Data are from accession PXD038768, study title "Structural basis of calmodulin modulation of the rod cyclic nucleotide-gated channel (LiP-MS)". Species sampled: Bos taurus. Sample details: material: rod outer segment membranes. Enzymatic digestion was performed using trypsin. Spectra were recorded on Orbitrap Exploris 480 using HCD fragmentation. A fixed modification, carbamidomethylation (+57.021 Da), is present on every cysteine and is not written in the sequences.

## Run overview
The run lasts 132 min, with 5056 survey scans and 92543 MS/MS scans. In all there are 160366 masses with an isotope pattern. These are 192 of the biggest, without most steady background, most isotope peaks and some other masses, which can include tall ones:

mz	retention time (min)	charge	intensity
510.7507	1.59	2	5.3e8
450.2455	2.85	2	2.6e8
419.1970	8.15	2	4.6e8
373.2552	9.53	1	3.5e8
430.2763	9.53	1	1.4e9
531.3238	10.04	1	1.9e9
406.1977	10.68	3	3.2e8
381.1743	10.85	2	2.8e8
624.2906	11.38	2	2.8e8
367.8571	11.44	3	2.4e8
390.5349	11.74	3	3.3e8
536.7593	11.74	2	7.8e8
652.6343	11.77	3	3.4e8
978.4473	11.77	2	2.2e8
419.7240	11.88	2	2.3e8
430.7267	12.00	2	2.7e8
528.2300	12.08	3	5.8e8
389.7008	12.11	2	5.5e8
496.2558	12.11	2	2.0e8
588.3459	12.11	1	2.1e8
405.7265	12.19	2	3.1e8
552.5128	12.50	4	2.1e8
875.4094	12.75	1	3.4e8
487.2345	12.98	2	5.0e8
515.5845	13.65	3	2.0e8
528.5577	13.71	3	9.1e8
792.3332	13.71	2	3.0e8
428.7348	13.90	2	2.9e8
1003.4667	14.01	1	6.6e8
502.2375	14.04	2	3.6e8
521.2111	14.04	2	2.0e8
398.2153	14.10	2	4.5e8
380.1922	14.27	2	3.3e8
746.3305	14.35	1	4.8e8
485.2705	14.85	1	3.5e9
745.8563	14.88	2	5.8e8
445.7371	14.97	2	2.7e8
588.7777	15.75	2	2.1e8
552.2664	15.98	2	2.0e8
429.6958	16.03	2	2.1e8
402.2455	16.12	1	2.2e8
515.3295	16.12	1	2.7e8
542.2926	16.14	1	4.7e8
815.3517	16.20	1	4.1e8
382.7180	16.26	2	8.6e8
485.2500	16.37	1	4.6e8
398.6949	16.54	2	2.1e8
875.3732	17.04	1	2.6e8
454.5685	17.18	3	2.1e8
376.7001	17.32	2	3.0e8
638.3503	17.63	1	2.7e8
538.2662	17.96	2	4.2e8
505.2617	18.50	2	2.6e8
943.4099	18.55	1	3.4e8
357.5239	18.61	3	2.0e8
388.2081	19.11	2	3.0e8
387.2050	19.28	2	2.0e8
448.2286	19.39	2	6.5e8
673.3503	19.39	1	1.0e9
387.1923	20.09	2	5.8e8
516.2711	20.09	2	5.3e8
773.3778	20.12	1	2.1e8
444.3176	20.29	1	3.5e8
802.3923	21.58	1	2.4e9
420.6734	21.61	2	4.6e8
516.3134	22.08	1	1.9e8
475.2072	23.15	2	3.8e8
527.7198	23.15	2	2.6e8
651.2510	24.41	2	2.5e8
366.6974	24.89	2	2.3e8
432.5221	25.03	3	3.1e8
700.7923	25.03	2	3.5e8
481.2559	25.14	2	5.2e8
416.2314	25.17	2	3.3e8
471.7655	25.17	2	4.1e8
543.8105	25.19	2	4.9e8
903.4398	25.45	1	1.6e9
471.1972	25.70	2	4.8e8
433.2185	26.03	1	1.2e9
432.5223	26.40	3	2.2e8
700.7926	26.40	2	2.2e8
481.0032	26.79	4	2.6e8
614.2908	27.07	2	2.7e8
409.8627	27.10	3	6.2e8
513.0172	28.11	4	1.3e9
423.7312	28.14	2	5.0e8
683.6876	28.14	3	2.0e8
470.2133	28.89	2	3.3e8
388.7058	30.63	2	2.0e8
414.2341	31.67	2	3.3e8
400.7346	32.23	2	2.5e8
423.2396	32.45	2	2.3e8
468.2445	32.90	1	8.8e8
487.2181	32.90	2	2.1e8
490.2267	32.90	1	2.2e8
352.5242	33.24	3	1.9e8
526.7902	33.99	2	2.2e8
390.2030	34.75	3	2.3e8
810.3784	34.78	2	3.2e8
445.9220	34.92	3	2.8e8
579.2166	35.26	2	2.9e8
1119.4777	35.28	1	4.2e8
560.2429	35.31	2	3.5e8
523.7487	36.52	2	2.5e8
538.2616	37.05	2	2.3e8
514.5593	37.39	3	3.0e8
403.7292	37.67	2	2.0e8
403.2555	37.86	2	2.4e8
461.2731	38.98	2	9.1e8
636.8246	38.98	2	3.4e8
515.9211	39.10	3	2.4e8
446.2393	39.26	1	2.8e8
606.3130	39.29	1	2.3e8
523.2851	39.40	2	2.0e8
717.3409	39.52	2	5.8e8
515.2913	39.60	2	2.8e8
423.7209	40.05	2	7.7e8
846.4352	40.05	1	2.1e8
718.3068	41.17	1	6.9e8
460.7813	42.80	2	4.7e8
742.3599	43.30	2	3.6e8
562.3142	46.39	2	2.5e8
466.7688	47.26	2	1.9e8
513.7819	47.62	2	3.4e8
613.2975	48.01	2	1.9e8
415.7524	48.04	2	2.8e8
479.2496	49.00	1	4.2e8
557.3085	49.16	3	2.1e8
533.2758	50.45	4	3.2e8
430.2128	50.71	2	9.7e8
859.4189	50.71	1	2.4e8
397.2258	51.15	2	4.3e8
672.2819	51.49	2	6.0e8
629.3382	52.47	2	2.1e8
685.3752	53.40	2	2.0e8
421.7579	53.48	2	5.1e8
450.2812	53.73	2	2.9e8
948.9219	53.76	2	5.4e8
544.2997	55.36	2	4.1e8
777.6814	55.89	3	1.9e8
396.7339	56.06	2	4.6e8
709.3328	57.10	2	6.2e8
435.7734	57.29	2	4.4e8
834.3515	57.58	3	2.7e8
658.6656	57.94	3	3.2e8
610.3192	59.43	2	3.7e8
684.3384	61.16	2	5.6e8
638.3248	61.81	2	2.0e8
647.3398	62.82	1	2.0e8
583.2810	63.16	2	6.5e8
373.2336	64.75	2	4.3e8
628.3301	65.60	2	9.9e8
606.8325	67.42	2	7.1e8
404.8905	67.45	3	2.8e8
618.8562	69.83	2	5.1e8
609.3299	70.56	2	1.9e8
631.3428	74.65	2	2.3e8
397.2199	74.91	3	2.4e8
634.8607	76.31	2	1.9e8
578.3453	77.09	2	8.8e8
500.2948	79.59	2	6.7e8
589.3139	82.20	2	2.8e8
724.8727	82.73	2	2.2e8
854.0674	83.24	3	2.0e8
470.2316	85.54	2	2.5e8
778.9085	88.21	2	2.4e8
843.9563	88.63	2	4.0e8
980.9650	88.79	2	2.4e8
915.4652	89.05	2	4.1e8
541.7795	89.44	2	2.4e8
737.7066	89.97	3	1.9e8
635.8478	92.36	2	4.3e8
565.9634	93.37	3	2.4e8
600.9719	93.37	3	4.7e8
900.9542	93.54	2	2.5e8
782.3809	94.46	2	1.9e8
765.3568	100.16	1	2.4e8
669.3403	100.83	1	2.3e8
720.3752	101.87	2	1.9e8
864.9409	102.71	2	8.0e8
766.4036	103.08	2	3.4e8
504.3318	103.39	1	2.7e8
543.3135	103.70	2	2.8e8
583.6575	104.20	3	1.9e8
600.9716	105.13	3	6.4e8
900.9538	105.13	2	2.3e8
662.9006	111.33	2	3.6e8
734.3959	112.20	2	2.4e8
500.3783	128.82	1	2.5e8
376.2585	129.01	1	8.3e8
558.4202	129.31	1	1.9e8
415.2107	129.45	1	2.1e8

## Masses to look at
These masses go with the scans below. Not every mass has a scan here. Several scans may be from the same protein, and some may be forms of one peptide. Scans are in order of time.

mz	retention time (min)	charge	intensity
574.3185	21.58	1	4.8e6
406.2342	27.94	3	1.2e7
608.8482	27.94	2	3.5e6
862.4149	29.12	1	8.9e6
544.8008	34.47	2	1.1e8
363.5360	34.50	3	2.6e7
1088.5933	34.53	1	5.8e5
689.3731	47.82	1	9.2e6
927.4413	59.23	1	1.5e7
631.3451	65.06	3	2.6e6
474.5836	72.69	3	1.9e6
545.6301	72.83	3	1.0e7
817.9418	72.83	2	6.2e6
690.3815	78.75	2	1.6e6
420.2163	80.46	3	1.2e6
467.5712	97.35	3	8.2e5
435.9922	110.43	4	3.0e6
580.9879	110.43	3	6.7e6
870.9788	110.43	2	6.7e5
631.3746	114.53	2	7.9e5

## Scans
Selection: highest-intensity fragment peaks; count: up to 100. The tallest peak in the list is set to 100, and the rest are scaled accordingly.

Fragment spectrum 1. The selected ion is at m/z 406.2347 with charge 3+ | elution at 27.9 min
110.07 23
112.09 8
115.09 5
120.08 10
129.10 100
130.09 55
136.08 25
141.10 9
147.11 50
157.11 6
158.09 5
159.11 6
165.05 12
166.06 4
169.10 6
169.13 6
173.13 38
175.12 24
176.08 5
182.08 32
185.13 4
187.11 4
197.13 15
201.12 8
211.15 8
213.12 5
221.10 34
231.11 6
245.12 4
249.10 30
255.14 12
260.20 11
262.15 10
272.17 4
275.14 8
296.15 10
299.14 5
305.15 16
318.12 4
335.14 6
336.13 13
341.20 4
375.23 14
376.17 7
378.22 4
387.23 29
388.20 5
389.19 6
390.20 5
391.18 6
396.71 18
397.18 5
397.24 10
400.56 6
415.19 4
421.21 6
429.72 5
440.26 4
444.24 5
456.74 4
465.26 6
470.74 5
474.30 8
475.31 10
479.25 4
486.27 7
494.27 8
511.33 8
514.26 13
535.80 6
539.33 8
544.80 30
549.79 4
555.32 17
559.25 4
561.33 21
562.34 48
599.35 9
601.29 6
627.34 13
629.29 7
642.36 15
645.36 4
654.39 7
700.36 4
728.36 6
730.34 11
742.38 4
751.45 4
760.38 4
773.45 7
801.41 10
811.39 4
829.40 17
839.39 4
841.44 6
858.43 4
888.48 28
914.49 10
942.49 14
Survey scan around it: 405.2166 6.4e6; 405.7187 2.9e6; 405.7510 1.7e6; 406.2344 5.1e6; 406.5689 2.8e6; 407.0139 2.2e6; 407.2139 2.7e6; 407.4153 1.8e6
Assignments: y(1) +K at 147.11; y(2) +L at 260.20; y(6) at 773.45; y(6)^2 at 387.23; y(7) +D at 888.48; y(8)^2 +V at 494.27; y(9)^2 +T at 544.80; b(4) at 444.24; b(7) +ERE at 858.43; b(7)^2 at 429.72; b(8)^2 +V at 479.25; b(9)^2 +L at 535.80; y(1)-18 at 129.10; y(1)-17 at 130.09; y(6)-18^2 at 378.22; b(2)-17 at 213.12; b(7)-17^2 at 421.21; b(8)-17^2 at 470.74; prec-17^3 at 400.56; int(ERE-18) at 397.18; int(ERE) at 415.19; int(EREV) at 514.26; R-17 immonium at 112.09
ID: KTVDEREVLK
Certainty: firm, 99%
From: Cyclic nucleotide-gated channel alpha-1 (CNGA1, Q00194)

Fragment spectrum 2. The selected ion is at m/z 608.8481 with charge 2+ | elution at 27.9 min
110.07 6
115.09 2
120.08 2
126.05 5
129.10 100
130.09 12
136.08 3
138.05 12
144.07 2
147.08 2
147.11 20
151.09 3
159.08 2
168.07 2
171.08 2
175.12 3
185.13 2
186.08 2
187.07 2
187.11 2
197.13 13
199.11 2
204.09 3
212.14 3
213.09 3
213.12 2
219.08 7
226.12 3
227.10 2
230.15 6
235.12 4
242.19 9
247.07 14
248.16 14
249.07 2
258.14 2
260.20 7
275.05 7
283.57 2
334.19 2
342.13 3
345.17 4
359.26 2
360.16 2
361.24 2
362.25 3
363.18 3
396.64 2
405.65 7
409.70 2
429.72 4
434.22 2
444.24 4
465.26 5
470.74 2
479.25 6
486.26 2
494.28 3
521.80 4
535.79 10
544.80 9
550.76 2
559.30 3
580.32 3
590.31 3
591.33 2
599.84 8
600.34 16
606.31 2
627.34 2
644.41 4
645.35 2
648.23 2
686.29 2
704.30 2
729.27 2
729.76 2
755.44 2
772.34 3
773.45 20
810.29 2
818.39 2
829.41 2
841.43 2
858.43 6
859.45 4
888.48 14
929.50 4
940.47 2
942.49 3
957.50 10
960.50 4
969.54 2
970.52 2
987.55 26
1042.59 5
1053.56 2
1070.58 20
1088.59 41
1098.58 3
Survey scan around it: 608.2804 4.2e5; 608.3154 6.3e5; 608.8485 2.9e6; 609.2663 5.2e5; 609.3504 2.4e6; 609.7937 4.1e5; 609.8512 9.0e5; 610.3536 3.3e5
The same neutral mass as scan 1, at another charge and at about the same time. The peaks in common include that scan's b(8)^2, b(9)^2, y(1), y(2), y(6), y(7), y(8)^2 and y(9)^2.
Assignments: y(1) +K at 147.11; y(2) +L at 260.20; y(3) +V at 359.26; y(5) +RE at 644.41; y(6) +E at 773.45; y(7) +D at 888.48; y(8) +V at 987.55; y(8)^2 at 494.28; y(9) +T at 1088.59; y(9)^2 at 544.80; b(2) +KT at 230.15; b(4) +VD at 444.24; b(7) +ERE at 858.43; b(7)^2 at 429.72; b(8) +V at 957.50; b(8)^2 at 479.25; b(9) +L at 1070.58; b(9)^2 at 535.79; y(1)-18 at 129.10; y(1)-17 at 130.09; y(2)-18 at 242.19; y(6)-18 at 755.44; y(8)-18 at 969.54; y(8)-17 at 970.52; b(2)-18 at 212.14; b(2)-17 at 213.12; b(8)-17 at 940.47; b(8)-17^2 at 470.74; b(9)-17 at 1053.56; a(8) at 929.50; a(9) at 1042.59; prec-18^2 at 599.84; prec-17^2 at 600.34
ID: KTVDEREVLK
Certainty: firm, 99%
From: Cyclic nucleotide-gated channel alpha-1 (CNGA1, Q00194)

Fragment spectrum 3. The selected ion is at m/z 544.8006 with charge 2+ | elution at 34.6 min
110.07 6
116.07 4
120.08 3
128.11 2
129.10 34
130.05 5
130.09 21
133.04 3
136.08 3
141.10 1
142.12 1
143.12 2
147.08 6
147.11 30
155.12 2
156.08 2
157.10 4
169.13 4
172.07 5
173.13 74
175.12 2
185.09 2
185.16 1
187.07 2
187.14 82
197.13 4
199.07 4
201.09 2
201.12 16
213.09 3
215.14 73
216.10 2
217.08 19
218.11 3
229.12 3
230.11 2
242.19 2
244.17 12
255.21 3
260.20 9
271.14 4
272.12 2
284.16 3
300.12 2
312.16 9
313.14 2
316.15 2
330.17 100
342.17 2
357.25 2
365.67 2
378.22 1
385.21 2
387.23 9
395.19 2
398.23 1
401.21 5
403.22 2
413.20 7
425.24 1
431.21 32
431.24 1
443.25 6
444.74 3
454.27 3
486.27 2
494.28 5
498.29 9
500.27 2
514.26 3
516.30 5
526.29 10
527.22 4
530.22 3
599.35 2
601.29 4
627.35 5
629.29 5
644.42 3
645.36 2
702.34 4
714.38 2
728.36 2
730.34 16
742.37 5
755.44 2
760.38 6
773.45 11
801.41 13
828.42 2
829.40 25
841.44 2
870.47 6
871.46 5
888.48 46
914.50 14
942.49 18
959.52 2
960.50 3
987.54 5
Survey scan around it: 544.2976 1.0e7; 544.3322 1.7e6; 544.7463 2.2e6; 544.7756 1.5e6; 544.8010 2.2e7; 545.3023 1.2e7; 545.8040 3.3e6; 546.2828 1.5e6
Relative to scan 2, the neutral mass is about 128.10 Da lighter. Recurring here: that scan's y(1), y(2), y(5), y(6), y(7), y(8) and y(8)^2. Moved by the same mass, divided by the ion's charge: scan 2's b(4) to 316.15 (b(3) here), b(7) to 730.34 (b(6) here), b(7)^2 to 365.67 (b(6)^2 here), b(8) to 829.40 (b(7) here), b(9) to 942.49 (b(8) here).
Assignments: y(1) +K at 147.11; y(2) +L at 260.20; y(5) +REV at 644.42; y(6) +E at 773.45; y(6)^2 at 387.23; y(7) +D at 888.48; y(7)^2 at 444.74; y(8) +V at 987.54; y(8)^2 at 494.28; b(2) +TV at 201.12; b(3) +D at 316.15; b(5) +ER at 601.29; b(6) +E at 730.34; b(6)^2 at 365.67; b(7) +V at 829.40; b(8) +L at 942.49; y(1)-18 at 129.10; y(1)-17 at 130.09; y(2)-18 at 242.19; y(6)-18 at 755.44; y(6)-18^2 at 378.22; y(7)-18 at 870.47; y(7)-17 at 871.46; a(2) at 173.13; a(6) at 702.34; a(7) at 801.41; a(8) at 914.50; int(EREV) at 514.26; int(DERE) at 530.22
ID: TVDEREVLK
Certainty: firm, 99%
From: Cyclic nucleotide-gated channel alpha-1 (CNGA1, Q00194)

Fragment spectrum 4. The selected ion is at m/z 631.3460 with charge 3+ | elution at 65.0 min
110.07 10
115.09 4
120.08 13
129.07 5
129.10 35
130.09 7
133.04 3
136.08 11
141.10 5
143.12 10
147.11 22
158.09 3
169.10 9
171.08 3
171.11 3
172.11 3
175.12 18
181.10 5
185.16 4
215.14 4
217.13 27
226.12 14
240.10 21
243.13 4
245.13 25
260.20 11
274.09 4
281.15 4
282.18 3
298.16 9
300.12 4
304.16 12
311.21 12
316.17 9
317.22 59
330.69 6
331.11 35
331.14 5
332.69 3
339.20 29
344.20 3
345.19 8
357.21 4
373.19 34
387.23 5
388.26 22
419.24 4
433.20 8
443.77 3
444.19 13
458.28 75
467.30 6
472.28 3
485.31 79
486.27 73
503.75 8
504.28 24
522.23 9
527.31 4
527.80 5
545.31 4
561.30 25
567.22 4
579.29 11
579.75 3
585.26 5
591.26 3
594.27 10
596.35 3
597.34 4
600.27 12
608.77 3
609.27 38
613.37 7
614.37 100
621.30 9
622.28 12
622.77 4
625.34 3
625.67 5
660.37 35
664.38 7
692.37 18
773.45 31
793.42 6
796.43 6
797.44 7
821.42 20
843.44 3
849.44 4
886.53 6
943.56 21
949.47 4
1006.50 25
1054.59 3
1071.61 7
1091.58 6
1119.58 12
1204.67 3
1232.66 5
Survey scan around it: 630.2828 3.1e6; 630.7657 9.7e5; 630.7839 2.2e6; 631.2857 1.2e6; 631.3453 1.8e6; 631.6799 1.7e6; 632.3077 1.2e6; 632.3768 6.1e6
Assignments: y(1) +R at 175.12; y(2) +E at 304.16; y(3) +E at 433.20; y(4) +K at 561.30; y(4)^2 at 281.15; y(5) +V at 660.37; y(5)^2 at 330.69; y(6) +L at 773.45; y(6)^2 at 387.23; y(7) +L at 886.53; y(7)^2 at 443.77; y(8) +G at 943.56; y(8)^2 at 472.28; y(9) +Q at 1071.61; b(5) at 579.29; b(6) +L at 692.37; b(7) +E at 821.42; b(8) +Q at 949.47; b(9) +G at 1006.50; b(9)^2 at 503.75; b(10) +L at 1119.58; b(11) +L at 1232.66; y(1)-17 at 158.09; y(9)-17 at 1054.59; y(9)-18^2 at 527.31; y(9)-17^2 at 527.80; a(6) at 664.38; a(7) at 793.42; a(10) at 1091.58; a(11) at 1204.67; prec-18^3 at 625.34; prec-17^3 at 625.67; int(VKE-18) at 339.20; int(VKE) at 357.21; Y immonium at 136.08
ID: TRTGYLEQGLLVKEER
Certainty: firm, 99%
From: Cyclic nucleotide-gated channel alpha-1 (CNGA1, Q00194)

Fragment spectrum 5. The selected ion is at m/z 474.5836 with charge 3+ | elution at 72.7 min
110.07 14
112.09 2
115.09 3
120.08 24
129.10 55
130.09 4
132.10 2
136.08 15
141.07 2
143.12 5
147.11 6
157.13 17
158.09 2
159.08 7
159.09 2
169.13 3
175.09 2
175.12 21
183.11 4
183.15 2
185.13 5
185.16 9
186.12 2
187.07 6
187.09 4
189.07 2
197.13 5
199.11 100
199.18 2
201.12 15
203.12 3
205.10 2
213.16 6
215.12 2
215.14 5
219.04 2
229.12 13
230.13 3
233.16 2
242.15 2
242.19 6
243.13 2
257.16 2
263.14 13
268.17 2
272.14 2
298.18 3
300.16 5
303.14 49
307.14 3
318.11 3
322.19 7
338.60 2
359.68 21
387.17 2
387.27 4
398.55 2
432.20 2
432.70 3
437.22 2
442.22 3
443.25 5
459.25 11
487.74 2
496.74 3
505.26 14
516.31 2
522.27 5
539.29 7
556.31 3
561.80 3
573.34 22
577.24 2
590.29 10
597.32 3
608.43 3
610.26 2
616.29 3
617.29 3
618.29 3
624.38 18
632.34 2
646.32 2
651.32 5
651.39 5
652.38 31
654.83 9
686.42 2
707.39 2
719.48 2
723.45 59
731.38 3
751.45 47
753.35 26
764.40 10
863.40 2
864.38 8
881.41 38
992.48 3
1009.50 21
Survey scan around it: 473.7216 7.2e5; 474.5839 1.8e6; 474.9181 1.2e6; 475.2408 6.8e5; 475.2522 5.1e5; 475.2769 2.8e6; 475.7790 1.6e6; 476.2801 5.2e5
Assignments: y(1) +R at 175.12; y(2) +F at 322.19; y(3) +H at 459.25; y(3)^2 at 230.13; y(4) +M at 590.29; y(5) +Y at 753.35; y(6) +Q at 881.41; y(7) +K at 1009.50; y(7)^2 at 505.26; y(8)^2 +I at 561.80; y(9)^3 +A at 398.55; y(10)^2 +D at 654.83; b(2) +ID at 229.12; b(3) +A at 300.16; y(1)-17 at 158.09; y(3)-17 at 442.22; y(6)-17 at 864.38; y(6)-17^2 at 432.70; y(7)-17 at 992.48; y(7)-17^2 at 496.74; y(10)-17^2 at 646.32; a(2) at 201.12; H immonium at 110.07; R-17 immonium at 112.09; F immonium at 120.08; Y immonium at 136.08
ID: IDAIKQYMHFR
Certainty: firm, 99%
From: Cyclic nucleotide-gated channel alpha-1 (CNGA1, Q00194)

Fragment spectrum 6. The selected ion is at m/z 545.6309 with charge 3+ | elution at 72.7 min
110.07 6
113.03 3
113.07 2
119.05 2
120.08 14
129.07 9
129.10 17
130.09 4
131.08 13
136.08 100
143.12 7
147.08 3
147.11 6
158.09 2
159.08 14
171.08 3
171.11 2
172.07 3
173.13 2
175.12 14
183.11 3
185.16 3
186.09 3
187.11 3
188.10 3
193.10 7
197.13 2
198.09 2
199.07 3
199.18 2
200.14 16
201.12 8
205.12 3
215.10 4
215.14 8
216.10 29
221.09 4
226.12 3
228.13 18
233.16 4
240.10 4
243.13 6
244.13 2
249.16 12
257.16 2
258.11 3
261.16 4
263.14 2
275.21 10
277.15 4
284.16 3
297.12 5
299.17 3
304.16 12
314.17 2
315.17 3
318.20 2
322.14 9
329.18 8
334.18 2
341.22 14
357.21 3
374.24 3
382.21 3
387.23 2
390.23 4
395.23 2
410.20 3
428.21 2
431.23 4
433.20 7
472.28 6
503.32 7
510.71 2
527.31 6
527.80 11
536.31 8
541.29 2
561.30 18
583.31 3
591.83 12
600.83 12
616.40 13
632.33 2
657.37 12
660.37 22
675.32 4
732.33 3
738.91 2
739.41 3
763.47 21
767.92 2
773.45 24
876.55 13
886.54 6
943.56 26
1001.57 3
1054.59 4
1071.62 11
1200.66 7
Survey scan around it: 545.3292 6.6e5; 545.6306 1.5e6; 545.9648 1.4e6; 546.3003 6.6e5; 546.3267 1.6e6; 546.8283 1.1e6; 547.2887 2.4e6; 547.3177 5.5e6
Against scan 4, this peptide measures about 257.15 Da lighter. The peaks in common include scan 4's y(4), y(5), y(6), y(6)^2, y(7), y(8), y(8)^2 and y(9). Shifted by that mass: scan 4's b(5) to 322.14 (b(3) here).
Assignments: y(1) +R at 175.12; y(2) +E at 304.16; y(3) +E at 433.20; y(4) +K at 561.30; y(5) +V at 660.37; y(6) +L at 773.45; y(6)^2 at 387.23; y(7) +L at 886.54; y(8) +G at 943.56; y(8)^2 at 472.28; y(9) +Q at 1071.62; y(9)^2 at 536.31; y(10) +E at 1200.66; y(10)^2 at 600.83; y(11)^2 +L at 657.37; y(12)^2 +Y at 738.91; b(2) +TG at 159.08; b(3) +Y at 322.14; y(1)-17 at 158.09; y(9)-17 at 1054.59; y(9)-18^2 at 527.31; y(9)-17^2 at 527.80; y(10)-18^2 at 591.83; a(2) at 131.08; int(GL-28) at 143.12; int(GL) at 171.11; int(QG) at 186.09; int(GY-28) at 193.10; int(LE-28) at 215.14; int(GY) at 221.09; int(EQ-18) at 240.10; int(LE) at 243.13; int(YL-28) at 249.16; int(EQ) at 258.11; int(YL) at 277.15; int(QGL) at 299.17; int(GYL) at 334.18; int(VKE) at 357.21; int(LEQG) at 428.21; Y immonium at 136.08; y(12)^2 isotope at 739.41
ID: TGYLEQGLLVKEER
Certainty: firm, 99%
From: Cyclic nucleotide-gated channel alpha-1 (CNGA1, Q00194)

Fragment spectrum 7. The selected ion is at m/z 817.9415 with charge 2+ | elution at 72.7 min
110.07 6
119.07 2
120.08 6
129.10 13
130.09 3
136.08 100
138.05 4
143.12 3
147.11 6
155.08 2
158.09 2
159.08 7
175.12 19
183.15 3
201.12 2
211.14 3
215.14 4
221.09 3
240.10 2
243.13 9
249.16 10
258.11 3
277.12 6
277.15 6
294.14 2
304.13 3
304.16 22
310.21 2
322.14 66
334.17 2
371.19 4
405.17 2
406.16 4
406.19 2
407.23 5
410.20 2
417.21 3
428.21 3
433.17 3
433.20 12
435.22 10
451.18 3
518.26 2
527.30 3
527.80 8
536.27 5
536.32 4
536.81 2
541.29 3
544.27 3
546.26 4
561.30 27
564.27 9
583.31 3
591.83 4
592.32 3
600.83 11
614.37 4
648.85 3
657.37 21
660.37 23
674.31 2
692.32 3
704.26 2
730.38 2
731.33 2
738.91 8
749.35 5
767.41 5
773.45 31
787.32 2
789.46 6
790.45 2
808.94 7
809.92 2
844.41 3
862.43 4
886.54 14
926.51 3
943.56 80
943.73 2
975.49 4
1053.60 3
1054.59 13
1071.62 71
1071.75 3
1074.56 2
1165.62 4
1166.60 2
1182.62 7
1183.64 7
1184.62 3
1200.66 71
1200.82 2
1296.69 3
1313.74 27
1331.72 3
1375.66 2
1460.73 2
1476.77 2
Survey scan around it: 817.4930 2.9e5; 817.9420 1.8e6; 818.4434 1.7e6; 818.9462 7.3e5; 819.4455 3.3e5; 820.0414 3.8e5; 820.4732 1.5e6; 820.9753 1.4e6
The same neutral mass as scan 6, in a different charge state and at about the same time. Shared peaks include that scan's y(7), y(8), y(9), y(9)^2, y(10), y(10)^2, y(11)^2 and y(12)^2.
Assignments: y(1) +R at 175.12; y(2) +E at 304.16; y(3) +E at 433.20; y(4) +K at 561.30; y(5) +V at 660.37; y(6) +L at 773.45; y(7) +L at 886.54; y(8) +G at 943.56; y(9) +Q at 1071.62; y(9)^2 at 536.32; y(10) +E at 1200.66; y(10)^2 at 600.83; y(11) +L at 1313.74; y(11)^2 at 657.37; y(12)^2 +Y at 738.91; b(2) +TG at 159.08; b(3) +Y at 322.14; b(4) +L at 435.22; b(5) +E at 564.27; b(7) +QG at 749.35; b(8) +L at 862.43; b(12) at 1331.72; y(1)-17 at 158.09; y(9)-18 at 1053.60; y(9)-17 at 1054.59; y(9)-18^2 at 527.30; y(9)-17^2 at 527.80; y(10)-17 at 1183.64; y(10)-18^2 at 591.83; y(10)-17^2 at 592.32; b(3)-18 at 304.13; b(4)-18 at 417.21; b(5)-18 at 546.26; b(7)-18 at 731.33; a(3) at 294.14; a(4) at 407.23; a(5) at 536.27; prec-18^2 at 808.94; int(LE-28) at 215.14; int(GY) at 221.09; int(EQ-18) at 240.10; int(LE) at 243.13; int(YL-28) at 249.16; int(EQ) at 258.11; int(YL) at 277.15; int(GYL) at 334.17; int(LEQ) at 371.19; int(YLE) at 406.19; Y immonium at 136.08
ID: TGYLEQGLLVKEER
Certainty: firm, 99%
From: Cyclic nucleotide-gated channel alpha-1 (CNGA1, Q00194)

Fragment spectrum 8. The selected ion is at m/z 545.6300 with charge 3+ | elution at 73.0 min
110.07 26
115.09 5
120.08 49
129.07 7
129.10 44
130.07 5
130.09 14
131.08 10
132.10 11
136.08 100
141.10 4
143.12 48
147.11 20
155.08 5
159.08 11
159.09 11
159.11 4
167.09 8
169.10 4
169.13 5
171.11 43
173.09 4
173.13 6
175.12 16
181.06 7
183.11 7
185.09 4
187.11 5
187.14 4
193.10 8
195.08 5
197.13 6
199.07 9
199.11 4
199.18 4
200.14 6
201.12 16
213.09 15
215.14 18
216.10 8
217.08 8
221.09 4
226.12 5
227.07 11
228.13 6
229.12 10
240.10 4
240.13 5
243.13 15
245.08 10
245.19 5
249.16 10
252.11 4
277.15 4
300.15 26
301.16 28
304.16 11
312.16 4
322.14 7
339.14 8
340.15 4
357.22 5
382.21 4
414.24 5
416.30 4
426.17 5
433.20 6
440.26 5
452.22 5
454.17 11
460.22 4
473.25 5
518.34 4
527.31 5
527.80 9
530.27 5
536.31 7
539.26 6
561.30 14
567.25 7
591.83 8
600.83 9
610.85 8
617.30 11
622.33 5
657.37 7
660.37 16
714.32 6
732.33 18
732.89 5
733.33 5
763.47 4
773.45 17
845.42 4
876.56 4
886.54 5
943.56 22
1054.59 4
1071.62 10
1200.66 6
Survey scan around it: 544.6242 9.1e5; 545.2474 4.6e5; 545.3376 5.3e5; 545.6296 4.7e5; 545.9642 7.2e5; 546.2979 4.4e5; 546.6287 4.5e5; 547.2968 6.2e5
The same neutral mass as scan 7, in a different charge state and at about the same time. Shared peaks include scan 7's y(6), y(7), y(8), y(9), y(9)^2, y(10), y(10)^2 and y(11)^2.
Assignments: y(1) +R at 175.12; y(2) +E at 304.16; y(3) +E at 433.20; y(4) +K at 561.30; y(5) +V at 660.37; y(6) +L at 773.45; y(7) +L at 886.54; y(8) +G at 943.56; y(9) +Q at 1071.62; y(9)^2 at 536.31; y(10) +E at 1200.66; y(10)^2 at 600.83; y(11)^2 +L at 657.37; b(2) +TG at 159.08; b(3) +Y at 322.14; y(9)-17 at 1054.59; y(9)-18^2 at 527.31; y(9)-17^2 at 527.80; y(10)-18^2 at 591.83; a(2) at 131.08; Y immonium at 136.08
ID: TGYLEQGLLVKEER
Certainty: firm, 99%
From: Cyclic nucleotide-gated channel alpha-1 (CNGA1, Q00194)

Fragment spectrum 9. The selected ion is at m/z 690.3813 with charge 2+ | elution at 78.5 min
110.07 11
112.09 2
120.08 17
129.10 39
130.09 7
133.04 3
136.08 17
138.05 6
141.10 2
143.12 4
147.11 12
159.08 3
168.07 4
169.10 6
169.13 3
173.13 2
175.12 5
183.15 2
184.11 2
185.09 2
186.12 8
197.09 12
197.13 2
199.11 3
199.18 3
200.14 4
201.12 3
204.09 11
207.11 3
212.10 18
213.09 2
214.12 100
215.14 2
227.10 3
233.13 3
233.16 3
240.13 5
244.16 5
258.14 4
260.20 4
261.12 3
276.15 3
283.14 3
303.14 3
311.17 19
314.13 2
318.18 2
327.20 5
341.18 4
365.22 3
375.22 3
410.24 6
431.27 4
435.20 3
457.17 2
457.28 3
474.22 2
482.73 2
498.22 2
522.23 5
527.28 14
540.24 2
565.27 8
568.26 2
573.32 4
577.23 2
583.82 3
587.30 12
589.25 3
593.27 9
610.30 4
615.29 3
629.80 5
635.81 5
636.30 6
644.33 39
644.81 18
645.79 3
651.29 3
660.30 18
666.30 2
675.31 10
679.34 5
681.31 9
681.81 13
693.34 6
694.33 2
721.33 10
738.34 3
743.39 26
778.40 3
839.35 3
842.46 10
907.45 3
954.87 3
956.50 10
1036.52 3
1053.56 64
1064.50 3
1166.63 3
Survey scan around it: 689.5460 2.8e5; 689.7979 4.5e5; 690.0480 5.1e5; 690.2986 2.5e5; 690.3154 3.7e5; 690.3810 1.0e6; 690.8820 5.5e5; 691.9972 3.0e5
Assignments: y(1) +K at 147.11; y(2) +E at 276.15; y(3) +V at 375.22; y(5) +PD at 587.30; y(6) +G at 644.33; y(7) +V at 743.39; y(8) +V at 842.46; y(9) +N at 956.50; y(10) +P at 1053.56; y(10)^2 at 527.28; y(11) +I at 1166.63; y(11)^2 at 583.82; b(2) +VN at 214.12; b(3) +I at 327.20; y(1)-18 at 129.10; y(1)-17 at 130.09; y(2)-18 at 258.14; b(2)-17 at 197.09; a(2) at 186.12; int(PN-28) at 184.11; int(PD-28) at 185.09; int(PN) at 212.10; int(PD) at 213.09; int(PNV) at 311.17; int(PNVV) at 410.24
ID: VNIPNVVGPDVEK
Certainty: firm, 99%
From: Cyclic nucleotide-gated channel alpha-1 (CNGA1, Q00194)

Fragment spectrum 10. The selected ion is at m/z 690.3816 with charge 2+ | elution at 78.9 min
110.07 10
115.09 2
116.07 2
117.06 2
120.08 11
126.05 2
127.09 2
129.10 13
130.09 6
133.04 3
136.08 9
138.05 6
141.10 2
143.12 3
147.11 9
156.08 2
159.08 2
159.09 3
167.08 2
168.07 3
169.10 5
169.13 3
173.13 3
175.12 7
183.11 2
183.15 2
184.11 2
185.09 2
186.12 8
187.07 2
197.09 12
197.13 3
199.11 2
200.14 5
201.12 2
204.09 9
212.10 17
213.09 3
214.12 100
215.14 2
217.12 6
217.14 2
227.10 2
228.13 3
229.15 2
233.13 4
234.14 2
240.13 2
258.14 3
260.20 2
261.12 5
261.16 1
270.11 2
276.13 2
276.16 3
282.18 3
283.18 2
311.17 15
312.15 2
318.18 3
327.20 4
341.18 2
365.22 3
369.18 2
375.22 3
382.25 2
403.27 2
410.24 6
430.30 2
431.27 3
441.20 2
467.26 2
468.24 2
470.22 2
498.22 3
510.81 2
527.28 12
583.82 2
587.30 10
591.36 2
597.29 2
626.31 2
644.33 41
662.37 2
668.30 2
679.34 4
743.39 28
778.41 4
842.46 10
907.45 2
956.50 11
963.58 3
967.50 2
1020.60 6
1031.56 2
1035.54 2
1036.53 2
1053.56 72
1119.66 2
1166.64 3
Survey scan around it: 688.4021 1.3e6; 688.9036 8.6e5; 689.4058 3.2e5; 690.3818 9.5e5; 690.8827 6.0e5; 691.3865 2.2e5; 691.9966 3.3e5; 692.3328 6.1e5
The same precursor as scan 9 and at about the same time. Shared peaks include that scan's y(6), y(7), y(8), y(9), y(10), y(10)^2, y(11) and y(11)^2.
Assignments: y(1) +K at 147.11; y(2) +E at 276.16; y(3) +V at 375.22; y(5) +PD at 587.30; y(6) +G at 644.33; y(7) +V at 743.39; y(8) +V at 842.46; y(9) +N at 956.50; y(10) +P at 1053.56; y(10)^2 at 527.28; y(11) +I at 1166.64; y(11)^2 at 583.82; b(2) +VN at 214.12; b(3) +I at 327.20; y(1)-18 at 129.10; y(1)-17 at 130.09; y(2)-18 at 258.14; y(6)-18 at 626.31; y(10)-18 at 1035.54; y(10)-17 at 1036.53; b(2)-17 at 197.09; a(2) at 186.12; int(PN-28) at 184.11; int(PD-28) at 185.09; int(NI-28) at 200.14; int(PN) at 212.10; int(PD) at 213.09; int(NI) at 228.13; int(GPD) at 270.11; int(PNV) at 311.17; int(PDV) at 312.15; int(VGPD) at 369.18; int(PNVV) at 410.24; int(PDVE) at 441.20; int(PNVVG) at 467.26
ID: VNIPNVVGPDVEK
Certainty: firm, 99%
From: Cyclic nucleotide-gated channel alpha-1 (CNGA1, Q00194)

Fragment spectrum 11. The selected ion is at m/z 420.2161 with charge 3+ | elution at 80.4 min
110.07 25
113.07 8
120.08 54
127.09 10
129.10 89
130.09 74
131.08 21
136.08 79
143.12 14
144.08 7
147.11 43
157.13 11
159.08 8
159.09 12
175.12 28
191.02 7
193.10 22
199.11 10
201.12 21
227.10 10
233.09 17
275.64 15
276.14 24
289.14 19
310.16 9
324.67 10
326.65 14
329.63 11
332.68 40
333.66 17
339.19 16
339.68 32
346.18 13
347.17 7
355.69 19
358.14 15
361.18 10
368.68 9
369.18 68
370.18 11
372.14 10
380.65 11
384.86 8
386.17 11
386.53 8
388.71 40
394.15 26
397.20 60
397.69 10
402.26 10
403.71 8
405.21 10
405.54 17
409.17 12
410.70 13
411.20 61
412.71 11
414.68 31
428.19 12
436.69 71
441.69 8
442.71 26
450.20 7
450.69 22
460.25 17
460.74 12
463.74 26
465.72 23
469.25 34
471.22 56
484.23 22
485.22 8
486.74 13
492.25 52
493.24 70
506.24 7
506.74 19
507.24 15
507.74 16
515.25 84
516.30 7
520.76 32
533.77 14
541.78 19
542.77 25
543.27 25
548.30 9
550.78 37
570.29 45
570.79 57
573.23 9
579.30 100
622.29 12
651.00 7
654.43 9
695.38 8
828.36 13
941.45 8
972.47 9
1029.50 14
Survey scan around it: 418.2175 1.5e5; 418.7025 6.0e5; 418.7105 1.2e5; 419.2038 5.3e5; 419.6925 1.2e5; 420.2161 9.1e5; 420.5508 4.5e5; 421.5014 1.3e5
Assignments: no assignments
ID: unassigned

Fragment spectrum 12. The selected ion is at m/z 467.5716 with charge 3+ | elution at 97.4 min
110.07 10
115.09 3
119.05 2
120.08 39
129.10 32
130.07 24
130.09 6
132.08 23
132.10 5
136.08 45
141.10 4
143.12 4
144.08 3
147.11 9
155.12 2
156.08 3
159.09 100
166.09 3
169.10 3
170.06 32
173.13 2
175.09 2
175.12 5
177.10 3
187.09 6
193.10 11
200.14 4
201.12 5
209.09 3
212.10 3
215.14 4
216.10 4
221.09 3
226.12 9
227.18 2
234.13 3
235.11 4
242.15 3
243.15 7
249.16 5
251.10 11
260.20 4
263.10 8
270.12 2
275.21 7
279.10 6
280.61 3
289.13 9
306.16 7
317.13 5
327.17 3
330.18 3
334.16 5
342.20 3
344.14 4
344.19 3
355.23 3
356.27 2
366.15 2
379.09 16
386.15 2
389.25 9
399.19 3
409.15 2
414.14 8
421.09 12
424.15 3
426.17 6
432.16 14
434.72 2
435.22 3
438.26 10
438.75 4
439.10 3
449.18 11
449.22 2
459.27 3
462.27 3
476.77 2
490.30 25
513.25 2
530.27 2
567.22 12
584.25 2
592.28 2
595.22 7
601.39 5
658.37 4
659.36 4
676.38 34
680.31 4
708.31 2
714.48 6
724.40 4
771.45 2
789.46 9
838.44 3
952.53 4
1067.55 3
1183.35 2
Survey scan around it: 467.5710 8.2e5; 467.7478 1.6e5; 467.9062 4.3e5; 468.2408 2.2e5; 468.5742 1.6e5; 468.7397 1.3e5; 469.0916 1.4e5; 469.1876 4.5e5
Assignments: y(1) +K at 147.11; y(2) +K at 275.21; y(3) +N at 389.25; y(4) +T at 490.30; y(5) +W at 676.38; y(6) +L at 789.46; y(7) +Y at 952.53; y(7)^2 at 476.77; y(8) +D at 1067.55; b(2) +WF at 334.16; b(3) +D at 449.18; y(1)-18 at 129.10; y(1)-17 at 130.09; y(5)-18 at 658.37; y(5)-17^2 at 330.18; y(6)-18 at 771.45; a(2) at 306.16; int(TN) at 216.10; int(FD-28) at 235.11; int(NK) at 243.15; int(DY-28) at 251.10; int(FD) at 263.10; int(DY) at 279.10; int(TNK) at 344.19; int(FDY) at 426.17; int(WTNK) at 530.27; F immonium at 120.08; Y immonium at 136.08; W immonium at 159.09
ID: WFDYLWTNKK
Certainty: firm, 99%
From: Cyclic nucleotide-gated channel alpha-1 (CNGA1, Q00194) (or a close relative)

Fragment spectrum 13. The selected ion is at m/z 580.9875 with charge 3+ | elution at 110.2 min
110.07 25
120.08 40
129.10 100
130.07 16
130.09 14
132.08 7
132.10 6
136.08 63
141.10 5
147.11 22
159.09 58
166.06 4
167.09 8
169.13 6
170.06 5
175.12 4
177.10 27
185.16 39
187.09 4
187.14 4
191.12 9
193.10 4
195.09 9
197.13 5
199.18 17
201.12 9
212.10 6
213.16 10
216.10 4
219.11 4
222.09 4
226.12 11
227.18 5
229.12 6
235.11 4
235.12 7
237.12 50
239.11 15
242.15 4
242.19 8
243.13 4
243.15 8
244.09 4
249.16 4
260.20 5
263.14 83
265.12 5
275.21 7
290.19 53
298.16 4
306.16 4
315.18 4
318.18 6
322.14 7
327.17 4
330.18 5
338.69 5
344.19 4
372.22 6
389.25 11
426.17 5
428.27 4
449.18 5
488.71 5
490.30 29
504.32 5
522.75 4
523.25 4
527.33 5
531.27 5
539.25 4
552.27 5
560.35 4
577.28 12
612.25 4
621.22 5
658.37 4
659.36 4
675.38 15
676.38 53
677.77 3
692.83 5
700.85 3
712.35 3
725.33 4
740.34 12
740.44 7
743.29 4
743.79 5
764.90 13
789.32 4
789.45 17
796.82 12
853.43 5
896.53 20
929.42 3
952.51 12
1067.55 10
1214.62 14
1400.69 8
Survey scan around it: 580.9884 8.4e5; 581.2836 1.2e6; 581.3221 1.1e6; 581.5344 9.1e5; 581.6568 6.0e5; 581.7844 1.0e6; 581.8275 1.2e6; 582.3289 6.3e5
Against scan 12, the neutral mass is about 340.25 Da heavier. Shared peaks include that scan's y(1), y(2), y(3), y(4), y(5), y(6) and y(8).
Assignments: y(1) +K at 147.11; y(2) +K at 275.21; y(3) +N at 389.25; y(4) +T at 490.30; y(5) +W at 676.38; y(5)^2 at 338.69; y(6) +L at 789.45; y(8) +DY at 1067.55; y(9) +F at 1214.62; y(10) +W at 1400.69; y(10)^2 at 700.85; y(11)^2 +K at 764.90; b(2) +VI at 213.16; b(4) +KW at 527.33; y(1)-18 at 129.10; y(1)-17 at 130.09; y(3)-17 at 372.22; y(5)-18 at 658.37; y(5)-17^2 at 330.18; a(2) at 185.16; int(TNK) at 344.19; int(FDY) at 426.17; int(IKW) at 428.27; int(WFD) at 449.18; int(FDYL) at 539.25; int(KWFD) at 577.28; int(WFDY) at 612.25; F immonium at 120.08; Y immonium at 136.08; W immonium at 159.09
ID: VIKWFDYLWTNKK
Certainty: firm, 99%
From: Cyclic nucleotide-gated channel alpha-1 (CNGA1, Q00194)

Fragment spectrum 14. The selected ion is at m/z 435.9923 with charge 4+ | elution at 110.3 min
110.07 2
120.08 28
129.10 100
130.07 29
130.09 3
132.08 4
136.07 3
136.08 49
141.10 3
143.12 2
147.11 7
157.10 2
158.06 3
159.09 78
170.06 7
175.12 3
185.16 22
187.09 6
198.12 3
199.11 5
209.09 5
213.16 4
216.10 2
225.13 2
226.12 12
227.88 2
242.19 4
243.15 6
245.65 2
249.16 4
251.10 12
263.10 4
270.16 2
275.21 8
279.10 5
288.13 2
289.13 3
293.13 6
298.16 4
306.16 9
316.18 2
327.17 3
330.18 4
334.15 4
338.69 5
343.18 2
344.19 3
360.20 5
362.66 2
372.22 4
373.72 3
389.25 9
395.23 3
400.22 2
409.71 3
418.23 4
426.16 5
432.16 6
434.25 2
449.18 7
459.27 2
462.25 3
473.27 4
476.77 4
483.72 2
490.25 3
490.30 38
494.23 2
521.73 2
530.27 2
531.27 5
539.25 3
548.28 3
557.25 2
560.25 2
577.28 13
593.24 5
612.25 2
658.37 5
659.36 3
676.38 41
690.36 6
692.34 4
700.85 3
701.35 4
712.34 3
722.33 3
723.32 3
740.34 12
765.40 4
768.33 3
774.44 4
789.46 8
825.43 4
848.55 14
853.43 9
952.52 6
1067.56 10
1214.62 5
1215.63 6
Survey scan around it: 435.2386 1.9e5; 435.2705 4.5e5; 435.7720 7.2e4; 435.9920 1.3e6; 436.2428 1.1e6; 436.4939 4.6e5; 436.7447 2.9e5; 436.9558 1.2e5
Same neutral mass as scan 13, in a different charge state and at about the same time. The peaks in common include scan 13's y(3), y(4), y(5), y(5)^2, y(6), y(8), y(9) and y(10)^2.
Assignments: y(1) +K at 147.11; y(2) +K at 275.21; y(3) +N at 389.25; y(4) +T at 490.30; y(4)^2 at 245.65; y(5) +W at 676.38; y(5)^2 at 338.69; y(6) +L at 789.46; y(6)^2 at 395.23; y(7) +Y at 952.52; y(7)^2 at 476.77; y(8) +D at 1067.56; y(9) +F at 1214.62; y(10)^2 +W at 700.85; b(2) +VI at 213.16; y(1)-18 at 129.10; y(1)-17 at 130.09; y(3)-17 at 372.22; y(4)-17 at 473.27; y(5)-18 at 658.37; y(5)-17^2 at 330.18; y(10)-17^2 at 692.34; a(2) at 185.16; int(TN) at 216.10; int(IK) at 242.19; int(NK) at 243.15; int(DY-28) at 251.10; int(FD) at 263.10; int(DY) at 279.10; int(WT) at 288.13; int(WF-28) at 306.16; int(WF) at 334.15; int(TNK) at 344.19; int(FDY) at 426.16; int(WFD) at 449.18; int(KWF) at 462.25; int(WTNK) at 530.27; int(FDYL) at 539.25; int(KWFD) at 577.28; int(WFDY) at 612.25; F immonium at 120.08; Y immonium at 136.08; W immonium at 159.09; y(10)^2 isotope at 701.35; y(9) isotope at 1215.63
ID: VIKWFDYLWTNKK
Certainty: firm, 99%
From: Cyclic nucleotide-gated channel alpha-1 (CNGA1, Q00194)

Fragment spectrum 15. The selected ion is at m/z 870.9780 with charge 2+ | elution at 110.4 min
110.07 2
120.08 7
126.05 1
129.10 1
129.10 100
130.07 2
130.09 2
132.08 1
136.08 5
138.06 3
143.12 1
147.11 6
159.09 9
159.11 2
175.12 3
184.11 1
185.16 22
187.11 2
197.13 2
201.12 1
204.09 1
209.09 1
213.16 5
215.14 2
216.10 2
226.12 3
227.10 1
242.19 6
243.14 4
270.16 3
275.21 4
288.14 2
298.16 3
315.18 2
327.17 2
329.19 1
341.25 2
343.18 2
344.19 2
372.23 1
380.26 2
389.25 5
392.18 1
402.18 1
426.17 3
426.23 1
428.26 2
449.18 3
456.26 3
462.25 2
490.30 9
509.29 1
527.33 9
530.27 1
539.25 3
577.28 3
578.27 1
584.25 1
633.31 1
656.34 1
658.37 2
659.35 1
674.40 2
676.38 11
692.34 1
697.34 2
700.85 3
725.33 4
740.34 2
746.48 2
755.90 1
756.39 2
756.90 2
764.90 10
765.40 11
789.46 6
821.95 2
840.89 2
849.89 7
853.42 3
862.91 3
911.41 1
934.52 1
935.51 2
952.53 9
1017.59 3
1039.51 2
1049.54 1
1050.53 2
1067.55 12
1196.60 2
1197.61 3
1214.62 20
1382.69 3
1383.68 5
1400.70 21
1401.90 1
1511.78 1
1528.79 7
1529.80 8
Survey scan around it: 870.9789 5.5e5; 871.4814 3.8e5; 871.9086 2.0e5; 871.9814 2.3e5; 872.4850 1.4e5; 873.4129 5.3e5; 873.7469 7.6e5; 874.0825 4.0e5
The same neutral mass as scan 13, in a different charge state and at about the same time. Recurring here: that scan's y(4), y(5), y(6), y(8), y(9), y(10), y(10)^2 and y(11)^2.
Assignments: y(1) +K at 147.11; y(2) +K at 275.21; y(3) +N at 389.25; y(4) +T at 490.30; y(5) +W at 676.38; y(6) +L at 789.46; y(7) +Y at 952.53; y(8) +D at 1067.55; y(9) +F at 1214.62; y(10) +W at 1400.70; y(10)^2 at 700.85; y(11) +K at 1528.79; y(11)^2 at 764.90; b(2) +VI at 213.16; b(3) +K at 341.25; b(4) +W at 527.33; b(5) +F at 674.40; y(1)-18 at 129.10; y(1)-17 at 130.09; y(3)-17 at 372.23; y(5)-18 at 658.37; y(5)-17 at 659.35; y(7)-18 at 934.52; y(8)-18 at 1049.54; y(8)-17 at 1050.53; y(9)-18 at 1196.60; y(10)-18 at 1382.69; y(10)-17 at 1383.68; y(10)-17^2 at 692.34; y(11)-17 at 1511.78; y(11)-18^2 at 755.90; y(11)-17^2 at 756.39; a(2) at 185.16; int(TN) at 216.10; int(IK) at 242.19; int(NK) at 243.14; int(WT) at 288.14; int(KW) at 315.18; int(TNK) at 344.19; int(DYL) at 392.18; int(WTN) at 402.18; int(FDY) at 426.17; int(IKW) at 428.26; int(WFD) at 449.18; int(KWF) at 462.25; int(WTNK) at 530.27; int(FDYL) at 539.25; int(KWFD) at 577.28; F immonium at 120.08; Y immonium at 136.08; W immonium at 159.09; y(11)-17^2 isotope at 756.90; y(11)^2 isotope at 765.40; y(11) isotope at 1529.80
ID: VIKWFDYLWTNKK
Certainty: firm, 99%
From: Cyclic nucleotide-gated channel alpha-1 (CNGA1, Q00194)

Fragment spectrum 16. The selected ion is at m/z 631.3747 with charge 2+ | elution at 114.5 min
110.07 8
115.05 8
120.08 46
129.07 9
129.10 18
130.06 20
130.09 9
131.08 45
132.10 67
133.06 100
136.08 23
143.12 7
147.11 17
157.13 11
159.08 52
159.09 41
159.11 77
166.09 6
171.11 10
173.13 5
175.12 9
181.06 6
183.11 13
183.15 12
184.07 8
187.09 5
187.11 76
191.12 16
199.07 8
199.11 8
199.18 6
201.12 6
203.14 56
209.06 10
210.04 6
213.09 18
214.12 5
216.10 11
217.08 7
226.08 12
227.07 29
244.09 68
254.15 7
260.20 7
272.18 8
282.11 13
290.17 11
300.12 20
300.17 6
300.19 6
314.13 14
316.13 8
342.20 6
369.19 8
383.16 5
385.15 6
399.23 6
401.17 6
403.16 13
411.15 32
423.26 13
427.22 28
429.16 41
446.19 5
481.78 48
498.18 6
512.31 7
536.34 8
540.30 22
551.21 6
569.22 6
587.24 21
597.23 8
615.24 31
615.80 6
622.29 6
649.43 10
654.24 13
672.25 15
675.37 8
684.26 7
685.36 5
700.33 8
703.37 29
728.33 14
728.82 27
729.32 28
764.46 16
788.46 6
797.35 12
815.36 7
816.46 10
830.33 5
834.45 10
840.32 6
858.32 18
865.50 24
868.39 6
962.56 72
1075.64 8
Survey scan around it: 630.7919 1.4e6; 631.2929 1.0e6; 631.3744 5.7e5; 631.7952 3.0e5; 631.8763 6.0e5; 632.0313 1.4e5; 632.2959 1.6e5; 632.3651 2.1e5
Assignments: y(1) +K at 147.11; y(2) +I at 260.20; y(3) +Y at 423.26; y(4) +L at 536.34; y(5) +L at 649.43; y(6) +D at 764.46; y(7) +T at 865.50; y(8) +P at 962.56; y(8)^2 at 481.78; y(9) +I at 1075.64; b(2) +SV at 187.11; b(3) +I at 300.19; y(1)-18 at 129.10; y(1)-17 at 130.09; a(2) at 159.11; int(PTD) at 314.13; int(DLL) at 342.20; int(IPTD) at 427.22; int(PTDLL) at 540.30; int(PTDLLY) at 703.37; Y immonium at 136.08
ID: SVIPTDLLYIK
Certainty: firm, 99%
From: Cyclic nucleotide-gated channel alpha-1 (CNGA1, Q00194)

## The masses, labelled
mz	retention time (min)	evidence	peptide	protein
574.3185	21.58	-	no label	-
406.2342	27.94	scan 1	KTVDEREVLK	CNGA1
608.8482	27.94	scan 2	KTVDEREVLK	CNGA1
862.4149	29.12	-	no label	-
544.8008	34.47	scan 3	TVDEREVLK	CNGA1
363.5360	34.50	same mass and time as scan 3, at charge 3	TVDEREVLK	CNGA1
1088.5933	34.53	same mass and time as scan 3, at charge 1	TVDEREVLK	CNGA1
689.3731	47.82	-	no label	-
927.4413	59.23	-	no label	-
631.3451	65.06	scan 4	TRTGYLEQGLLVKEER	CNGA1
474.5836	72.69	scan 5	IDAIKQYMHFR	CNGA1
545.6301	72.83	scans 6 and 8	TGYLEQGLLVKEER	CNGA1
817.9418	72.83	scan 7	TGYLEQGLLVKEER	CNGA1
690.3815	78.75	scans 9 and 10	VNIPNVVGPDVEK	CNGA1
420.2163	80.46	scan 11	no label	-
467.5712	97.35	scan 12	WFDYLWTNKK	CNGA1 (or a close relative)
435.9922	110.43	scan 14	VIKWFDYLWTNKK	CNGA1
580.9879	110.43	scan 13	VIKWFDYLWTNKK	CNGA1
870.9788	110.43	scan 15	VIKWFDYLWTNKK	CNGA1
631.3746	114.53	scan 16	SVIPTDLLYIK	CNGA1

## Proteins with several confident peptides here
- Scans 1, 2, 3, 4, 5, 6, 7, 8, 9, 10, 12, 13, 14, 15 and 16: 9 peptides of Cyclic nucleotide-gated channel alpha-1 (CNGA1, Q00194). These scans cover residues 13-25, 217-232, 250-260, 412-422 and 432-453 of its 690 residues. 1 of the peptides could also come from a close relative.